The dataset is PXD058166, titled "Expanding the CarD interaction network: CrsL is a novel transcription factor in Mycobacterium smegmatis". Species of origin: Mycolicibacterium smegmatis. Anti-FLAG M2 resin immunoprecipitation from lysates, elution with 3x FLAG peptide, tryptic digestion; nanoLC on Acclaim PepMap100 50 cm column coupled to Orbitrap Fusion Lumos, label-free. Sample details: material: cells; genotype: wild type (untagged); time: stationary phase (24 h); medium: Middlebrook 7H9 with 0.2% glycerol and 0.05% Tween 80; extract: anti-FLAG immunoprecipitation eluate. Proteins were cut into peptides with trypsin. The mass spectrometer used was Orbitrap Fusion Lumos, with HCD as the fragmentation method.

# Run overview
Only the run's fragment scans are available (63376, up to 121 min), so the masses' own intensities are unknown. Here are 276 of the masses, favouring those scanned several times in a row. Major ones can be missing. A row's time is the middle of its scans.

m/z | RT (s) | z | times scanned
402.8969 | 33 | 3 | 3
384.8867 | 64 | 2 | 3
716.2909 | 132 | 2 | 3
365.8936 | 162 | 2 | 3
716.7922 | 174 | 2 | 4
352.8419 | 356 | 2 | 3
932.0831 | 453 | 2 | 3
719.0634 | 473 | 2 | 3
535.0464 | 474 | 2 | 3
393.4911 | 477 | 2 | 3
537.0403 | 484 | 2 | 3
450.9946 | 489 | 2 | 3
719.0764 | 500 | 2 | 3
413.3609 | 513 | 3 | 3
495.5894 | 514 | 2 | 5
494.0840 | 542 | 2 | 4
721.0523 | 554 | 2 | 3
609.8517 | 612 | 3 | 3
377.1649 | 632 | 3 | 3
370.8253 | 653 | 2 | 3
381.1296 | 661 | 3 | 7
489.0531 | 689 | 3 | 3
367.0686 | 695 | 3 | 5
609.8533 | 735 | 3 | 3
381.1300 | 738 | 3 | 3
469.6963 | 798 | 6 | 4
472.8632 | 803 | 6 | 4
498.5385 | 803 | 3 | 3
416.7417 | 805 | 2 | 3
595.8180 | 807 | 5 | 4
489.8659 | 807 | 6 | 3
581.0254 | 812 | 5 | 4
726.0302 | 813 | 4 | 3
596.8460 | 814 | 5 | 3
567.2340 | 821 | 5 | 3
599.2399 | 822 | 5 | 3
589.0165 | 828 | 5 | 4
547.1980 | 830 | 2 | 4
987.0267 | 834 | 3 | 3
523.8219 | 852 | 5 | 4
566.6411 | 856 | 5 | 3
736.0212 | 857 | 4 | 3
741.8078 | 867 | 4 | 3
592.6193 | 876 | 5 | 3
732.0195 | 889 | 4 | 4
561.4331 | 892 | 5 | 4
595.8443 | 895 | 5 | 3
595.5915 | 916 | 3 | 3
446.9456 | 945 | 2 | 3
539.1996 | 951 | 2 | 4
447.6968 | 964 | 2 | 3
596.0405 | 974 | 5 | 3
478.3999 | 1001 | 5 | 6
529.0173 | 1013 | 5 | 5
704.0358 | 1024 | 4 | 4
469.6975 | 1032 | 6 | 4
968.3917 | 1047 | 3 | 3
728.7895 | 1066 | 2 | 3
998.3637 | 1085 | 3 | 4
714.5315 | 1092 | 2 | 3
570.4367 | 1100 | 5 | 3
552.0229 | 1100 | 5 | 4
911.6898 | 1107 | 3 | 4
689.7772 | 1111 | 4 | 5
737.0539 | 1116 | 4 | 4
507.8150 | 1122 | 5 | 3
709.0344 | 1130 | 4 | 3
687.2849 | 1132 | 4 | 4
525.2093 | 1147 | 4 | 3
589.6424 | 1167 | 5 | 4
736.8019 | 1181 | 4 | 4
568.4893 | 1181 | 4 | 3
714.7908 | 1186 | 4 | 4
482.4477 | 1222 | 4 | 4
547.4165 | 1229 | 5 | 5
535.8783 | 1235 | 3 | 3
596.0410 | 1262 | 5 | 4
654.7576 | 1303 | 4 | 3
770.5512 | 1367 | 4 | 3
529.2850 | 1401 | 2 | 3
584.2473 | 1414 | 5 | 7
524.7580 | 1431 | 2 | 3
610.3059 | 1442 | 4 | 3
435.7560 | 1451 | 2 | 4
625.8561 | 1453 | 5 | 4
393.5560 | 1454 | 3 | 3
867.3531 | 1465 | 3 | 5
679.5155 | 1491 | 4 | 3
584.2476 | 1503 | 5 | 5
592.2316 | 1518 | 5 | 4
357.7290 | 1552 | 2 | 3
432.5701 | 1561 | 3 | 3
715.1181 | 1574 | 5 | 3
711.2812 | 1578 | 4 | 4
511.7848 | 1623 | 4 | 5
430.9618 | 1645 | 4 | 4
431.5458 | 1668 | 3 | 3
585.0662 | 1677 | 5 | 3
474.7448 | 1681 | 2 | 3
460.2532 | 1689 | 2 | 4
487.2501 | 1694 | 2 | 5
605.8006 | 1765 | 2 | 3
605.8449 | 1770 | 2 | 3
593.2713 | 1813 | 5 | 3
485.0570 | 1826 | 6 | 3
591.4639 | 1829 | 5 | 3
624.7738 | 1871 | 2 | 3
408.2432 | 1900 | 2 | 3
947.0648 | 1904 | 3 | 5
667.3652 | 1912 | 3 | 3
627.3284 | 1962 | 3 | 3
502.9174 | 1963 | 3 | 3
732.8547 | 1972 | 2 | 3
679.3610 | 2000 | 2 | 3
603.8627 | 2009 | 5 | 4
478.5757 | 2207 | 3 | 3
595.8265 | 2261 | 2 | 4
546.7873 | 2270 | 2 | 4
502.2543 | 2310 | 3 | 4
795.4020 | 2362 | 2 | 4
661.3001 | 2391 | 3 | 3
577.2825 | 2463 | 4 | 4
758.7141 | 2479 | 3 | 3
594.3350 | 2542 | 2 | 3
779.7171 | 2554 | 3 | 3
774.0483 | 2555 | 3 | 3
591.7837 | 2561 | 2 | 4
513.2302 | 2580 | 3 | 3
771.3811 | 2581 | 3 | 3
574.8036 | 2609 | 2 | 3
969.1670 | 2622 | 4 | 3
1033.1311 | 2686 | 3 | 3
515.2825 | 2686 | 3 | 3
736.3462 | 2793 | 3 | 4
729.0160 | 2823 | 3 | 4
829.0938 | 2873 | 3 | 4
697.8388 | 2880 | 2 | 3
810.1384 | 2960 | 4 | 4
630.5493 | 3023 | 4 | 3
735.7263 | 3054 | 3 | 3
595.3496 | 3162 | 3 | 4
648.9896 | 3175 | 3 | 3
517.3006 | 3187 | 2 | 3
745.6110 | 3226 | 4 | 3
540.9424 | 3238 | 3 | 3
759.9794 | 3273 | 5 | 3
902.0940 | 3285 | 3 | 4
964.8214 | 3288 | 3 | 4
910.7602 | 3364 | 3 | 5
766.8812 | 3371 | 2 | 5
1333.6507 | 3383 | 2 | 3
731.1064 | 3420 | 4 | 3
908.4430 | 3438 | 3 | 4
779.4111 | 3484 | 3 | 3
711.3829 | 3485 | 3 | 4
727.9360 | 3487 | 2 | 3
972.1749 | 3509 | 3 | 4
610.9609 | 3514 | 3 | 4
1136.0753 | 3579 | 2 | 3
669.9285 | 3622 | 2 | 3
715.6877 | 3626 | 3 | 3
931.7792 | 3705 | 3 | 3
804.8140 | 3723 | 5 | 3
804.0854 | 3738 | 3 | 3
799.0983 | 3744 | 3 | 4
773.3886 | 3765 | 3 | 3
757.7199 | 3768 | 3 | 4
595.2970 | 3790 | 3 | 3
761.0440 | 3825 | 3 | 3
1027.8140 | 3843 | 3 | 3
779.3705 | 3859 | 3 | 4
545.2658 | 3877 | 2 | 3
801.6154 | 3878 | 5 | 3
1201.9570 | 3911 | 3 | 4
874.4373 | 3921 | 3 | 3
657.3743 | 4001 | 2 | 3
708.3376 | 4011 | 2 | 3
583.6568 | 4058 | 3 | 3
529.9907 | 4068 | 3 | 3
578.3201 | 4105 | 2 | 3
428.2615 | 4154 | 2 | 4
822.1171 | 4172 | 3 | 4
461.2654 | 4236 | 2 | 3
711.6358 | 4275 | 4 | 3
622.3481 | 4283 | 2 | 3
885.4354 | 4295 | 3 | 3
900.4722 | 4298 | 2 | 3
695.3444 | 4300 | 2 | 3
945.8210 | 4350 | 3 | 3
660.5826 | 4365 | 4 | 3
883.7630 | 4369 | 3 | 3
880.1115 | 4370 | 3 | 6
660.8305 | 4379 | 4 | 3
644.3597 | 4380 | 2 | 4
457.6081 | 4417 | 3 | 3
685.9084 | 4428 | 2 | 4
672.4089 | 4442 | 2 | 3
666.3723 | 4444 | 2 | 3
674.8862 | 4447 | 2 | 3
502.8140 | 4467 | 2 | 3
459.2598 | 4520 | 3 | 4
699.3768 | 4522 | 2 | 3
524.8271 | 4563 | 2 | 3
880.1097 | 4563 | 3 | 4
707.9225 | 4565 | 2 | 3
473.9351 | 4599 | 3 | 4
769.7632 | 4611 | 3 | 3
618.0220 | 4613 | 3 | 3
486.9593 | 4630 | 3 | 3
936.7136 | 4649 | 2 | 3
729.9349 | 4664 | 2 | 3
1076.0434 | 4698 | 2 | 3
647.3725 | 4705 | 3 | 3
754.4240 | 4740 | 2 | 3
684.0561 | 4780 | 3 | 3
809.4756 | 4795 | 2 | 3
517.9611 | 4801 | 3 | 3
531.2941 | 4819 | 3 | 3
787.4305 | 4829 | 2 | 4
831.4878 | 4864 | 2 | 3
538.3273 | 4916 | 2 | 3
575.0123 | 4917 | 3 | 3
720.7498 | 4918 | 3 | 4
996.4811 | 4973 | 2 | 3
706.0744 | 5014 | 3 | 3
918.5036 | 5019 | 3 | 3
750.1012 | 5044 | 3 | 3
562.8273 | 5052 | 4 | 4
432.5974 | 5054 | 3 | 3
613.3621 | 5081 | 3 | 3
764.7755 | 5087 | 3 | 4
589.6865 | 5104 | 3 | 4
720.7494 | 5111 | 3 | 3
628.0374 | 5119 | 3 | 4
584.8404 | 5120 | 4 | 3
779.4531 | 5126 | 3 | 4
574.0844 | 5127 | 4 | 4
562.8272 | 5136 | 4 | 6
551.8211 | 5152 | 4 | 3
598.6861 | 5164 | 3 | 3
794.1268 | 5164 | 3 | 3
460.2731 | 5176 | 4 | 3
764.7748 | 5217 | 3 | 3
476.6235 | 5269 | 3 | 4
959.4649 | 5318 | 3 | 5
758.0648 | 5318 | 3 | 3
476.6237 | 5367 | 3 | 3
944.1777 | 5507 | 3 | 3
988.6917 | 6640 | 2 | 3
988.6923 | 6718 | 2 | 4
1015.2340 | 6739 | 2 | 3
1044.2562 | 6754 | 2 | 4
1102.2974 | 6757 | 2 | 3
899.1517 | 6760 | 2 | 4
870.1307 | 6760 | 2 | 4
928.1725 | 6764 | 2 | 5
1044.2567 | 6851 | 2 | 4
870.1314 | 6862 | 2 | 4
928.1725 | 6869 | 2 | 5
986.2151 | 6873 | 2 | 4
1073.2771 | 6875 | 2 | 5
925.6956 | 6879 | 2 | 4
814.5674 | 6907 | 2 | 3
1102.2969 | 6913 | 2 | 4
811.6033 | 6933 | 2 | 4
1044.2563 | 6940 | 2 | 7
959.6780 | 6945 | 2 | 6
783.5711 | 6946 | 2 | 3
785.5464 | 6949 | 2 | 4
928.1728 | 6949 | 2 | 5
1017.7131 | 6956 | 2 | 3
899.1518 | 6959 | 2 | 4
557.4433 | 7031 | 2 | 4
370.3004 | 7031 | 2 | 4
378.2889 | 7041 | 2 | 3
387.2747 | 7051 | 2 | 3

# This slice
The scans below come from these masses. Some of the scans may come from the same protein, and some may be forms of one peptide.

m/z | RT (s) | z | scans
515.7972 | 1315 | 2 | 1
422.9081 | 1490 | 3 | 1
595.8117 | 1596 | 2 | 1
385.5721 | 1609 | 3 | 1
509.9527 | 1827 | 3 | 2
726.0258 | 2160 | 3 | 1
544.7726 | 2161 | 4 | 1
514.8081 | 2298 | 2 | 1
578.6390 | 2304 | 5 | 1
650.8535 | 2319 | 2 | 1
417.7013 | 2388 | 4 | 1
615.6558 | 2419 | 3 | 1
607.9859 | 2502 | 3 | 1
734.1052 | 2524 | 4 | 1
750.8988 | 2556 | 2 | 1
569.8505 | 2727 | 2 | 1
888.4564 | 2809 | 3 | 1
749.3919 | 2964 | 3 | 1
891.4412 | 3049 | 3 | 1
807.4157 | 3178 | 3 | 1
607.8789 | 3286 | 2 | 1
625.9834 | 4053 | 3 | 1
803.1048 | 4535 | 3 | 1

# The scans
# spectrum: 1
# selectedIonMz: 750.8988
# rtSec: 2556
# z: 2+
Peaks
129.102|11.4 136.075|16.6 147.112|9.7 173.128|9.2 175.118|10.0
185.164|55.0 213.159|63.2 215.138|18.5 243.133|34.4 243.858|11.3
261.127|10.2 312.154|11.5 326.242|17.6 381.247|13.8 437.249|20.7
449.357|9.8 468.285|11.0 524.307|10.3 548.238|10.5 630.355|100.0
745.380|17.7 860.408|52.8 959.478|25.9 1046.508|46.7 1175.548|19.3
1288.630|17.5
First choice: IVLESVDDPSSALR - 0.99
Source protein: Transmembrane protein (MSMEG_0917, A0QQY2)
Annotation: y6 (630.355); b2 (213.159); a2 (185.164); y8 (860.408); y10 (1046.508); int. LE (243.133); y9 (959.478); y11 (1175.548); int. LE-CO (215.138); y7 (745.380); b3 (326.242); y12 (1288.630); b5-H2O (524.307); y1 (175.118)

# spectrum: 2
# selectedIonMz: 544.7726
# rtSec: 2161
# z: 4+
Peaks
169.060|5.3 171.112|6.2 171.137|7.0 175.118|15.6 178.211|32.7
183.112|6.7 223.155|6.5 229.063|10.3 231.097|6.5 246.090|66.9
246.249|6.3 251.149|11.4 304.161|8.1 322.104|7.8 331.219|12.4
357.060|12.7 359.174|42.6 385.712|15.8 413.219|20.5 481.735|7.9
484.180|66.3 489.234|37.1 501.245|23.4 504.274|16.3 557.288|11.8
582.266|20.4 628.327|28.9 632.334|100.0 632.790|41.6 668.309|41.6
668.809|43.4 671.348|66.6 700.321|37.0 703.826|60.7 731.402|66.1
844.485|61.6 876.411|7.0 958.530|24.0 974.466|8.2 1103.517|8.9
First choice: HISYVAVAATADSLTDDDRR - 0.99
Source protein: Hydrolase, alpha/beta fold family protein, putative (MSMEG_1655, A0QSZ4)
Annotation: b6 (671.348); y13 2+ (703.826); y12 2+ iso1 (668.809); y11 2+ (632.790); y12 2+ (668.309); y8 2+ (489.234); b4 (501.245); y10 2+ (582.266); b7 2+ (385.712); y1 (175.118); y2 (331.219); b2 (251.149); a2 (223.155)
Probably co-isolated: MNLVQSIER (2+, m/z 545.29): b2 (246.090); y2 (304.161); b3 (359.174); y4 (504.274); y5 (632.334); y6 (731.402); y7 (844.485); y8 (958.530)

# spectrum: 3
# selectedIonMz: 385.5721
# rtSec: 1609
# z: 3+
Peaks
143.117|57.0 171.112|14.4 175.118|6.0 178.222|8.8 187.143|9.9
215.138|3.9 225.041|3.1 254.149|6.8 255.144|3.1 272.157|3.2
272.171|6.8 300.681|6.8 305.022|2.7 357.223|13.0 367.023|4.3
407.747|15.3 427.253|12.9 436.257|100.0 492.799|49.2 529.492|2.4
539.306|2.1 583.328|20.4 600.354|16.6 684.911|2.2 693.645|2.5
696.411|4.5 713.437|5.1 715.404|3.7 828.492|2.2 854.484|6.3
First choice: GLIGTITARPR - 0.99
Source protein: DUF2993 domain-containing protein (MSMEI_0901, I7G2Q9)
Annotation: y8 2+ (436.257); a2 (143.117); y9 2+ (492.799); y5-NH3 (583.328); y5 (600.354); y7 2+ (407.747); b2 (171.112); y6 2+ (357.223); y8-H2O 2+ (427.253); int. TI-CO (187.143); y2 (272.171); y5 2+ (300.681); int. IGT-H2O (254.149); y8-NH3 (854.484); y1 (175.118); y6 (713.437); y6-NH3 (696.411); int. TI (215.138); int. IGT (272.157); y2-NH3 (255.144)

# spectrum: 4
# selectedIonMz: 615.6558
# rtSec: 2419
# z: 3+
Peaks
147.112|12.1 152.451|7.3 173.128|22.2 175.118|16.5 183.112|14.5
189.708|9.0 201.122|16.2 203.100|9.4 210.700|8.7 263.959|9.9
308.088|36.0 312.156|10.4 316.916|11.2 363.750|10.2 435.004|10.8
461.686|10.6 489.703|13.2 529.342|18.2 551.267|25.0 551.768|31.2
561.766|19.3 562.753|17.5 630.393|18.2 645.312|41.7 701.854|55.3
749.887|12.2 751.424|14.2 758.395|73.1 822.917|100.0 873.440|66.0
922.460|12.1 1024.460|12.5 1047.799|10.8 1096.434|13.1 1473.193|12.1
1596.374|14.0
First choice: VTELITEFVDRHTER - 0.90
Source protein: Hydrolase, alpha/beta fold family protein, putative (MSMEG_1655, A0QSZ4)
Annotation: y13 2+ (822.917); y12 2+ (758.395); y14 2+ (873.440); y11 2+ (701.854); y10 2+ (645.312); a2 (173.128); y1 (175.118); b2 (201.122); b2-H2O (183.112); y12-NH3 2+ (749.887); b3-H2O (312.156)

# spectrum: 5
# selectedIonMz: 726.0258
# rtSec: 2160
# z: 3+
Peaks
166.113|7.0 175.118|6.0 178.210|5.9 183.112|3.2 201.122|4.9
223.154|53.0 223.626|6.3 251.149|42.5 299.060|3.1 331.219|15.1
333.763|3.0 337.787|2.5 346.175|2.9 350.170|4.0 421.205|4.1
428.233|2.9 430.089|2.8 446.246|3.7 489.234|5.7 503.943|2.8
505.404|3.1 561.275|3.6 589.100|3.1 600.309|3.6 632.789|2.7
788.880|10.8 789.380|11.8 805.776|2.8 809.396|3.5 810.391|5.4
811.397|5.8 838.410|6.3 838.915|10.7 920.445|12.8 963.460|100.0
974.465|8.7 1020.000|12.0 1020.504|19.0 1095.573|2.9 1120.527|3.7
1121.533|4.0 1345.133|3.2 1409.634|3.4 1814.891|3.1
Same neutral mass as scan 2, in a different charge state and at about the same time. Recurring here: that scan's b2, y1, y2, y8 2+ and y11 2+.
First choice: HISYVAVAATADSLTDDDRR - 0.99
Source protein: Hydrolase, alpha/beta fold family protein, putative (MSMEG_1655, A0QSZ4)
Annotation: y18 2+ (963.460); a2 (223.154); b2 (251.149); y19 2+ iso1 (1020.504); y2 (331.219); y19 2+ (1020.000); y15 2+ iso1 (789.380); y15 2+ (788.880); y16 2+ iso1 (838.915); y2 2+ (166.113); y3 2+ (223.626); y16 2+ (838.410); y1 (175.118); y8 2+ (489.234); int. IS (201.122); int. SYVA (421.205); int. SYV (350.170); y3 (446.246); y4 (561.275); b5 (600.309); int. IS-H2O (183.112); y3-H2O (428.233); y11 2+ (632.789)

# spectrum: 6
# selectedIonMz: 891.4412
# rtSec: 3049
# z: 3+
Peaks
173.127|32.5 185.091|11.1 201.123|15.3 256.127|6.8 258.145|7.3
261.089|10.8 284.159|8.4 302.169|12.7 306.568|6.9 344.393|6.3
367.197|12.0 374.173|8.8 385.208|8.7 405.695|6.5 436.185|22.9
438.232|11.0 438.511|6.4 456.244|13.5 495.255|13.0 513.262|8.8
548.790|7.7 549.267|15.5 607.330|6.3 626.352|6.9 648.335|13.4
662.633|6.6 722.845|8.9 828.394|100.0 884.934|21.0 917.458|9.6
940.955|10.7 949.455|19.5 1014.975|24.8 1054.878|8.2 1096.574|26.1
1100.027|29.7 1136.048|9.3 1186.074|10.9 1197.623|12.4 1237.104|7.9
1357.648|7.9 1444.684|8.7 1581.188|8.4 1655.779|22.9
First choice: SLTTAGLMELPNSC[+57.0215]TPTHLVIC[+57.0215]EK - 0.99
Source protein: Hydrolase, alpha/beta fold family protein, putative (MSMEG_1655, A0QSZ4)
Annotation: y14 2+ (828.394); a2 (173.127); y19 2+ (1100.027); y9 (1096.574); y17 2+ (1014.975); y3 (436.185); y14 (1655.779); y15 2+ (884.934); y16 2+ (949.455); y4 (549.267); b2 (201.123); b5-H2O (456.244); y5 (648.335); b3 (302.169); y10 (1197.623); y21 2+ (1186.074); int. ME (261.089); y12 2+ (722.845); b6-H2O (513.262); int. LME (374.173); b4-H2O (385.208); y12 (1444.684); b3-H2O (284.159); y11 (1357.648); y9 2+ (548.790); y2-H2O (258.145); b7-H2O (626.352)

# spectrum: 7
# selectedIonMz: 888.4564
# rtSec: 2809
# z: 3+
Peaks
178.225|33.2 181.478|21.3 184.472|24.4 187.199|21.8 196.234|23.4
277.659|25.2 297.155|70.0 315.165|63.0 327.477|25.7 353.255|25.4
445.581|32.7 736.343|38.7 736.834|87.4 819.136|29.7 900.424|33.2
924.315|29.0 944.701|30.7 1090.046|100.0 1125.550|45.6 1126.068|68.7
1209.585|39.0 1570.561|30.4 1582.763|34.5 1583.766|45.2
First choice: VNTVAPGLIDTPIYGEGEGSEAFKAK - 0.60
Source protein: Short-chain dehydrogenase/reductase SDR (MSMEI_0209, I7F4Z3), if the peptide is right
Annotation: y21 2+ (1090.046); b3-H2O (297.155); b3 (315.165); y22 2+ (1125.550); y15 iso1 (1583.766); y12 (1209.585); y15 (1582.763)

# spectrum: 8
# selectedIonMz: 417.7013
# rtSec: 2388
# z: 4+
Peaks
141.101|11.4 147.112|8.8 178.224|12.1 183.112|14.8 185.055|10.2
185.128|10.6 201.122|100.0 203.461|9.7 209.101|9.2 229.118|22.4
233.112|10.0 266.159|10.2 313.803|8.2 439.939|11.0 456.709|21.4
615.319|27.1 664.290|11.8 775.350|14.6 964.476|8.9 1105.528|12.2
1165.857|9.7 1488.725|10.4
First choice: DLIDDLAHC[+57.0215]PAYHK - 0.90
Source protein: Hydrolase, alpha/beta fold family protein, putative (MSMEG_1655, A0QSZ4)
Annotation: a2 (201.122); y5 (615.319); b2 (229.118); y7 2+ (456.709); y6 (775.350); int. LA (185.128); y2-H2O (266.159); int. AH (209.101); y1 (147.112)

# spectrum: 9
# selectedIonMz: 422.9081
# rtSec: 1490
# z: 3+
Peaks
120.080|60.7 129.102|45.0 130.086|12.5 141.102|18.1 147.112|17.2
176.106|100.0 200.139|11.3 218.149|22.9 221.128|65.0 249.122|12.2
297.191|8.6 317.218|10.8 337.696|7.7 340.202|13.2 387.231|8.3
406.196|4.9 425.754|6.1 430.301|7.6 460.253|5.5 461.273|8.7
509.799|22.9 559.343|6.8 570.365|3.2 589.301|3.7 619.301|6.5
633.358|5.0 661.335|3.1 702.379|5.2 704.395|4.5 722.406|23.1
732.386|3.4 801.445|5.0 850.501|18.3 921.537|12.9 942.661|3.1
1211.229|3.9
First choice: FTPAKYEIVAK - 0.99
Source protein: Hydrolase, alpha/beta fold family protein, putative (MSMEG_1655, A0QSZ4)
Annotation: a2 (221.128); imm(F) (120.080); y1-H2O (129.102); y6 (722.406); y2 (218.149); y9 2+ (509.799); y7 (850.501); y1 (147.112); y9 3+ (340.202); y8 (921.537); y1-NH3 (130.086); b2 (249.122); y2-H2O (200.139); y3 (317.218); y8 2+ (461.273); int. PAK (297.191); y4 (430.301); y5 (559.343); y7 2+ (425.754); int. PAKY (460.253); int. PAKYEI (702.379); int. YEI (406.196); y6-H2O (704.395)

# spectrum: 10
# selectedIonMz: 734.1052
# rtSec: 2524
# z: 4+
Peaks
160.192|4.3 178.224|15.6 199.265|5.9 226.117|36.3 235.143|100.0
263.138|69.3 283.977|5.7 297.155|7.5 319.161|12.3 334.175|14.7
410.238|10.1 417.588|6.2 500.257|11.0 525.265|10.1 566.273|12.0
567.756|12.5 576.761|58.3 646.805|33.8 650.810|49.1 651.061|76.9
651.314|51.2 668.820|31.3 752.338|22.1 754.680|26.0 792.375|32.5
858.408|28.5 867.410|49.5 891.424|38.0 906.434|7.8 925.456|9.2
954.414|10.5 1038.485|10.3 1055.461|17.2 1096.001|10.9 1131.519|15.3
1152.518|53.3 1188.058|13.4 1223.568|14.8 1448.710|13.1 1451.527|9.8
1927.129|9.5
First choice: YVAPQLADTGRYEVFAPTMADHNGGPR - 0.99
Source protein: Hydrolase, alpha/beta fold family protein, putative (MSMEG_1655, A0QSZ4)
Annotation: a2 (235.143); y24 4+ iso1 (651.061); b2 (263.138); y11 2+ (576.761); y11 (1152.518); y24 4+ iso2 (651.314); y24 3+ (867.410); y24 4+ (650.810); int. PQ (226.117); y22 3+ (792.375); y21 3+ (754.680); y7 (752.338); y10 (1055.461); y21 2+ (1131.519); b3 (334.175); y22 2+ (1188.058); y11-H2O 2+ (567.756); y6 2+ (319.161); y5 (500.257); y20 2+ (1096.001); y9 (954.414); y19 2+ (1038.485); int. APQL (410.238); int. PQLAD (525.265); int. APQ (297.155)

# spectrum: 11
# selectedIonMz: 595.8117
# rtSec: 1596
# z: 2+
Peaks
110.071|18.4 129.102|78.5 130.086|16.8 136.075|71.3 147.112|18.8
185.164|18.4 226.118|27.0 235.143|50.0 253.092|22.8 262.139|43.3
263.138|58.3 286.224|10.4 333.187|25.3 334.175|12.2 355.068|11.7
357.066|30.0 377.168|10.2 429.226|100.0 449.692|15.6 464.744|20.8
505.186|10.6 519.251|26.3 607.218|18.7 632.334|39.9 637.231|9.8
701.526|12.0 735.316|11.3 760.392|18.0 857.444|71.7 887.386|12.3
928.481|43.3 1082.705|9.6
First choice: YVAPQLADTGR - 0.99
Source protein: Hydrolase, alpha/beta fold family protein, putative (MSMEG_1655, A0QSZ4)
Annotation: y8 2+ (429.226); y8 (857.444); imm(Y) (136.075); b2 (263.138); a2 (235.143); y9 (928.481); y6 (632.334); int. PQ (226.118); y5 (519.251); y3 (333.187); y9 2+ (464.744); y7 (760.392); b3 (334.175)

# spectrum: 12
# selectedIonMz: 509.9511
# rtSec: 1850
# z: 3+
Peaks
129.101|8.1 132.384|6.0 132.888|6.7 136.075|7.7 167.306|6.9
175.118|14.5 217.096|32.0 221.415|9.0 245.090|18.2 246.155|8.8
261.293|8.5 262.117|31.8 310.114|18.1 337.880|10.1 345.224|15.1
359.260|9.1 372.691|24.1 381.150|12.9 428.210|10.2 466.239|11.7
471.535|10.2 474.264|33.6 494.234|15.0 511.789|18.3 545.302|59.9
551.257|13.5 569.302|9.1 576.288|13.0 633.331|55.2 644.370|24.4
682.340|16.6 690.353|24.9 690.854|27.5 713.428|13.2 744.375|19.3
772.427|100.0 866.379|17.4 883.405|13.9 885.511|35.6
First choice: ARTLTGIAPAGGWTR - 0.90
Source protein: Hydrolase, alpha/beta fold family protein, putative (MSMEG_1655, A0QSZ4)
Annotation: y7 2+ (372.691); y7 (744.375); y1 (175.118); b7 (713.428); y5 (576.288)
Probably co-isolated: FNAGDHLGAVAEVAR (3+, m/z 509.60): y2 (246.155); b2 (262.117); y3 (345.224); y4 (474.264); y5 (545.302); y6 (644.370); y8 (772.427); b9 (883.405); y9 (885.511)

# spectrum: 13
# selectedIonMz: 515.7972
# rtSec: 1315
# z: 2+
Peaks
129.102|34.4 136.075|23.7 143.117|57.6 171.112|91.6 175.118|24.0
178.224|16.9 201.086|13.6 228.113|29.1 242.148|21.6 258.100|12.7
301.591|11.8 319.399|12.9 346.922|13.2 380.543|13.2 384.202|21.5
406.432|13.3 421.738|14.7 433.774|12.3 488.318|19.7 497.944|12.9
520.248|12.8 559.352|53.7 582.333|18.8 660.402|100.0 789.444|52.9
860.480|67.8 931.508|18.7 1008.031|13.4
First choice: VAAETATVLR - 0.99
Source protein: Transmembrane protein (MSMEG_0917, A0QQY2)
Annotation: y6 (660.402); b2 (171.112); y8 (860.480); a2 (143.117); y5 (559.352); y7 (789.444); y1 (175.118); b3 (242.148); y4 (488.318); y9 (931.508); y8-H2O 2+ (421.738); int. AE (201.086)

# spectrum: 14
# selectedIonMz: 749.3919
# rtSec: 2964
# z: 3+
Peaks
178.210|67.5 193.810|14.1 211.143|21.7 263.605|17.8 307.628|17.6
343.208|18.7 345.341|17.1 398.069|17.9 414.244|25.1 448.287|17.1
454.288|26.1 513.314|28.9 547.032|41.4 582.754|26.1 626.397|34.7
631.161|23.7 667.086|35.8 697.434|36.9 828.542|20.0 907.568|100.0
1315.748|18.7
First choice: QLEEHFPDQGASPLALVAAPR - 0.90
Source protein: Mycolic acid-containing lipids exporter MmpL11 (mmpL11, A0QP18)
Annotation: y9 (907.568); y7 (697.434); y6 (626.397); y5 (513.314); y9 2+ (454.288); b10-NH3 2+ (582.754); y4 (414.244); int. PL (211.143); y3 (343.208)

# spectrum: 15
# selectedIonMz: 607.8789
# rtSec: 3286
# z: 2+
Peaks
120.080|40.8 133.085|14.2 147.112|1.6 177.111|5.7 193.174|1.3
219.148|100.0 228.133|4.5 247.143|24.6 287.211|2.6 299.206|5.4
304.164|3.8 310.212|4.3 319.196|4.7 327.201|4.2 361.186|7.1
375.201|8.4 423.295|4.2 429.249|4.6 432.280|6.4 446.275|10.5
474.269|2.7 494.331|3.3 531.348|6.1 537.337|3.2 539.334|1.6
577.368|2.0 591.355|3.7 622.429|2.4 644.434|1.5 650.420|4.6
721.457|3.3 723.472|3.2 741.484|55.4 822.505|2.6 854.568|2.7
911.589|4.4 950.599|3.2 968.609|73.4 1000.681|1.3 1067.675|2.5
First choice: FVGGLPIVLATK - 0.99
Source protein: Hydrolase, alpha/beta fold family protein, putative (MSMEG_1655, A0QSZ4)
Annotation: a2 (219.148); y10 (968.609); y7 (741.484); imm(F) (120.080); b2 (247.143); a5 (446.275); b4 (361.186); y4 (432.280); y5 (531.348); y3 (319.196); int. GGL (228.133); y9 (911.589); int. PIV (310.212); int. VGGL (327.201); int. LPIV (423.295); b3 (304.164); int. PIVLA (494.331); y7-H2O (723.472); y10-H2O (950.599); b5 (474.269); y8 (854.568); y11 (1067.675); y1 (147.112); y6 (644.434)

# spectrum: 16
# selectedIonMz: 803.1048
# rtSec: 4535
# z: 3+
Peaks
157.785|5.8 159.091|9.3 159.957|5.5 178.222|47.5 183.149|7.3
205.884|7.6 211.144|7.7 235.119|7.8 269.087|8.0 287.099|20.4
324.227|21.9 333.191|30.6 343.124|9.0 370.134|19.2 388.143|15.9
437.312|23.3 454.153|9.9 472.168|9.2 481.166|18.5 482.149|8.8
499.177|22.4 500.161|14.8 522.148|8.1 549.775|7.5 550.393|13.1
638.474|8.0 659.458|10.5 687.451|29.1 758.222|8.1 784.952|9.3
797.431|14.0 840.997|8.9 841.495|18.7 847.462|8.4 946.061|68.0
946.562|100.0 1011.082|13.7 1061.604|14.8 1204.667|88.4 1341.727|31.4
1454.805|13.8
First choice: DGNTEPILLLHPFLLSQSVWK - 0.90
Source protein: Hydrolase, alpha/beta fold family protein, putative (MSMEG_1655, A0QSZ4)
Annotation: y16 2+ iso1 (946.562); y10 (1204.667); y16 2+ (946.061); y11 (1341.727); y2 (333.191); int. PILLLH (687.451); int. PILL (437.312); b5-H2O (499.177); int. PIL (324.227); b3 (287.099); b4-H2O (370.134); b4 (388.143); b5-NH3 (500.161); parent-NH3 3+ (797.431); y12 (1454.805); int. PILLL (550.393); imm(W) (159.091); y14 2+ (840.997); y7 (847.462); b3-H2O (269.087); int. HP (235.119); int. PI (211.144); int. PI-CO (183.149)

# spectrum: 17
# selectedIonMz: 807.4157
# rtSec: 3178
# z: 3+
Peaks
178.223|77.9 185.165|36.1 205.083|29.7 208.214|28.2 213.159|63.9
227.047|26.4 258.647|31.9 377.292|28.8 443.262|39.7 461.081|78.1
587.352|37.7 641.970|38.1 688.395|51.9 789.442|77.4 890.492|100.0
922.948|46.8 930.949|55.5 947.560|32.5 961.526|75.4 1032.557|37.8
First choice: VLVTFPGEGDASSQAATTTIEAVR - 0.90
Source protein: Mycolic acid-containing lipids exporter MmpL11 (mmpL11, A0QP18)
Annotation: y8 (890.492); y7 (789.442); y9 (961.526); b2 (213.159); y19 2+ (930.949); y6 (688.395); y10 (1032.557); y5 (587.352); a2 (185.165)

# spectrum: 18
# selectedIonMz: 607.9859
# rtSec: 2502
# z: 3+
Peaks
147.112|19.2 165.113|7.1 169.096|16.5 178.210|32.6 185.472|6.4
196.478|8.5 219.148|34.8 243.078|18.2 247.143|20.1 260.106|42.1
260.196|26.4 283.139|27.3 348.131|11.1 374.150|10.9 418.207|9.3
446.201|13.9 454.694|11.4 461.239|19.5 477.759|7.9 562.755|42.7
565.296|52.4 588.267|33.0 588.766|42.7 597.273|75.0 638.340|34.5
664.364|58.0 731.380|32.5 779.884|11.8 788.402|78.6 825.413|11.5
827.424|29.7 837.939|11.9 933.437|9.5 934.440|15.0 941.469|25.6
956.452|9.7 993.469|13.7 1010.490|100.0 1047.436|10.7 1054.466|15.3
First choice: FVNWTSPRPFGVGTTR - 0.90
Source protein: Polyketide cyclase / dehydrase and lipid transport (MSMEI_6046, I7GAA8)
Annotation: y14 2+ (788.402); a2 (219.148); y12 2+ (638.340); y13 2+ (731.380); b2 (247.143); y15 2+ (837.939); y14-NH3 2+ (779.884)

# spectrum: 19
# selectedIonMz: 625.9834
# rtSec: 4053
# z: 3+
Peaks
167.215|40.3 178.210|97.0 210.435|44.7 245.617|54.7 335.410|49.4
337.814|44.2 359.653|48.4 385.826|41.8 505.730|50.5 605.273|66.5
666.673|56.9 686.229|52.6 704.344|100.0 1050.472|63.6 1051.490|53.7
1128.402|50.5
First choice: ADSIVAGIVSC[+57.0215]VVEDDVK - 0.60
Source protein: DUF2993 domain-containing protein (MSMEI_0901, I7G2Q9), if the peptide is right
Annotation: y6 (704.344); y5 (605.273); y9 (1050.472)

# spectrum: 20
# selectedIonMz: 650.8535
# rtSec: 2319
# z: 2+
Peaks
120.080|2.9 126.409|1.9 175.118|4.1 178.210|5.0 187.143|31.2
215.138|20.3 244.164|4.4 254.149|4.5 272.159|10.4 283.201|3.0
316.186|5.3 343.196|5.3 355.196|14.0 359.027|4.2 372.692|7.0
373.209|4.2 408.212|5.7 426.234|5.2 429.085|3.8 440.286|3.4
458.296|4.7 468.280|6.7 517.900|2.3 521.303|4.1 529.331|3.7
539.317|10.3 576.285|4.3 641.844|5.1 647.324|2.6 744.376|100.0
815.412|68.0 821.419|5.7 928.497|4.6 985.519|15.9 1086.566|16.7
Relative to scan 12, the neutral mass is about 227.14 Da lighter. Shared peaks include scan 12's y1, y5, y7 and y7 2+.
First choice: TLTGIAPAGGWTR - 0.99
Source protein: Hydrolase, alpha/beta fold family protein, putative (MSMEG_1655, A0QSZ4)
Annotation: y7 (744.376); y8 (815.412); a2 (187.143); b2 (215.138); y11 (1086.566); y10 (985.519); b4-H2O (355.196); int. LTG (272.159); b6-H2O (539.317); y7 2+ (372.692); b5-H2O (468.280); y8 2+ (408.212); int. TGIA (343.196); b3 (316.186); parent-H2O 2+ (641.844); y9 (928.497); int. LTG-H2O (254.149); y5 (576.285); b4 (373.209); y1 (175.118); y6 (647.324)

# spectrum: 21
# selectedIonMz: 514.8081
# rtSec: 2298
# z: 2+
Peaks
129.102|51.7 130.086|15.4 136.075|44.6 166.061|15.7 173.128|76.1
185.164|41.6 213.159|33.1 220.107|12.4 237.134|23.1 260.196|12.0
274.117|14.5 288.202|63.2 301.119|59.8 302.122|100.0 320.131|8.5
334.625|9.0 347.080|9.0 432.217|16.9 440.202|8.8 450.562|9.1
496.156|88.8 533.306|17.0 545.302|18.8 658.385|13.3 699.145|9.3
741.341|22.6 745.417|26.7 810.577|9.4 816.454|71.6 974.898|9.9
First choice: VLASLLAEGR - 0.98
Source protein: Transmembrane protein (MSMEG_0917, A0QQY2)
Annotation: y8 (816.454); a2 (185.164); b2 (213.159); y7 (745.417); y5 (545.302); y4 (432.217); y6 (658.385)

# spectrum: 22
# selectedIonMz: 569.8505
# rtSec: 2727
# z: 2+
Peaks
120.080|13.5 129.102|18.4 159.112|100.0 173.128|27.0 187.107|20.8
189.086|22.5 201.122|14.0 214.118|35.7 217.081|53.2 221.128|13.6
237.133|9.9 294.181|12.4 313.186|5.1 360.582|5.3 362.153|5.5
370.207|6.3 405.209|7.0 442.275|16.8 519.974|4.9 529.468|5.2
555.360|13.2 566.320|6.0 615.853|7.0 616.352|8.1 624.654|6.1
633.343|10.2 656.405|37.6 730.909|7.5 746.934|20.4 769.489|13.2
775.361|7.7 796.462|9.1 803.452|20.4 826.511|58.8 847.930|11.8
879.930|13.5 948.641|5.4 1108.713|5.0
First choice: GGVVGLTLPVAR - 0.99
Source protein: Short-chain dehydrogenase/reductase SDR (MSMEI_0209, I7F4Z3)
Annotation: y8 (826.511); y6 (656.405); b3 (214.118); y4 (442.275); y7 (769.489); y5 (555.360); b5 (370.207); b4 (313.186)

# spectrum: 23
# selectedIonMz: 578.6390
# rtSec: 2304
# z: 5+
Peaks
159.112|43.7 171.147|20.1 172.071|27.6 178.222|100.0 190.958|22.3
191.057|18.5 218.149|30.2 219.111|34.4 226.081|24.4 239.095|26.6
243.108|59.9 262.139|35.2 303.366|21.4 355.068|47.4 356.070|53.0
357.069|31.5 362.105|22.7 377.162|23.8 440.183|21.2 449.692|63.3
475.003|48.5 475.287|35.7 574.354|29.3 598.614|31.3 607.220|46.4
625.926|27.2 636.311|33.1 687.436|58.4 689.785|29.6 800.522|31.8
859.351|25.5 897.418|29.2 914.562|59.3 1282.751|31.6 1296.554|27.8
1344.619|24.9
First choice: unknown

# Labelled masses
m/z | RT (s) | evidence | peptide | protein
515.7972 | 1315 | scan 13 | VAAETATVLR | Transmembrane protein (A0QQY2)
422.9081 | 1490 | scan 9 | FTPAKYEIVAK | Hydrolase, alpha/beta fold family protein, putative (A0QSZ4)
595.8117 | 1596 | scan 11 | YVAPQLADTGR | Hydrolase, alpha/beta fold family protein, putative (A0QSZ4)
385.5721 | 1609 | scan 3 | GLIGTITARPR | DUF2993 domain-containing protein (I7G2Q9)
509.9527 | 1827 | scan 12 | ARTLTGIAPAGGWTR | Hydrolase, alpha/beta fold family protein, putative (A0QSZ4)
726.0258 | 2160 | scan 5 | HISYVAVAATADSLTDDDRR | Hydrolase, alpha/beta fold family protein, putative (A0QSZ4)
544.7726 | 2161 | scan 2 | HISYVAVAATADSLTDDDRR | Hydrolase, alpha/beta fold family protein, putative (A0QSZ4)
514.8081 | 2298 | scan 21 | VLASLLAEGR | Transmembrane protein (A0QQY2)
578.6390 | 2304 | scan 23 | not assigned | -
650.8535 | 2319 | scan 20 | TLTGIAPAGGWTR | Hydrolase, alpha/beta fold family protein, putative (A0QSZ4)
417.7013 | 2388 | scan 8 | DLIDDLAHC[+57.0215]PAYHK | Hydrolase, alpha/beta fold family protein, putative (A0QSZ4)
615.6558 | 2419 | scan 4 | VTELITEFVDRHTER | Hydrolase, alpha/beta fold family protein, putative (A0QSZ4)
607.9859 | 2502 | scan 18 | FVNWTSPRPFGVGTTR | Polyketide cyclase / dehydrase and lipid transport (I7GAA8)
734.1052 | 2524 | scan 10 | YVAPQLADTGRYEVFAPTMADHNGGPR | Hydrolase, alpha/beta fold family protein, putative (A0QSZ4)
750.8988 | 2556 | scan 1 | IVLESVDDPSSALR | Transmembrane protein (A0QQY2)
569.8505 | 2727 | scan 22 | GGVVGLTLPVAR | Short-chain dehydrogenase/reductase SDR (I7F4Z3)
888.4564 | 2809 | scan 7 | VNTVAPGLIDTPIYGEGEGSEAFKAK (uncertain) | Short-chain dehydrogenase/reductase SDR (I7F4Z3), if the peptide is right
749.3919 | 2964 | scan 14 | QLEEHFPDQGASPLALVAAPR | mmpL11
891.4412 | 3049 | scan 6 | SLTTAGLMELPNSC[+57.0215]TPTHLVIC[+57.0215]EK | Hydrolase, alpha/beta fold family protein, putative (A0QSZ4)
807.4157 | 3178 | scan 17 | VLVTFPGEGDASSQAATTTIEAVR | mmpL11
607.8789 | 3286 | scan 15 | FVGGLPIVLATK | Hydrolase, alpha/beta fold family protein, putative (A0QSZ4)
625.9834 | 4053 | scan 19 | ADSIVAGIVSC[+57.0215]VVEDDVK (uncertain) | DUF2993 domain-containing protein (I7G2Q9), if the peptide is right
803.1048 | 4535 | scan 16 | DGNTEPILLLHPFLLSQSVWK | Hydrolase, alpha/beta fold family protein, putative (A0QSZ4)

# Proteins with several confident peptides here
- Scans 1, 13 and 21: 3 peptides of Transmembrane protein (MSMEG_0917, A0QQY2). These scans cover residues 157-166, 201-210 and 328-341 of its 438 residues.
- Scans 2, 4, 5, 6, 8, 9, 10, 11, 12, 15, 16 and 20: 11 peptides of Hydrolase, alpha/beta fold family protein, putative (MSMEG_1655, A0QSZ4). These scans cover residues 13-60, 107-144, 158-191, 196-219 and 260-274 of its 279 residues.
- Scans 14 and 17: 2 peptides of Mycolic acid-containing lipids exporter MmpL11 (mmpL11, A0QP18). These scans cover residues 55-75 and 427-450 of its 954 residues.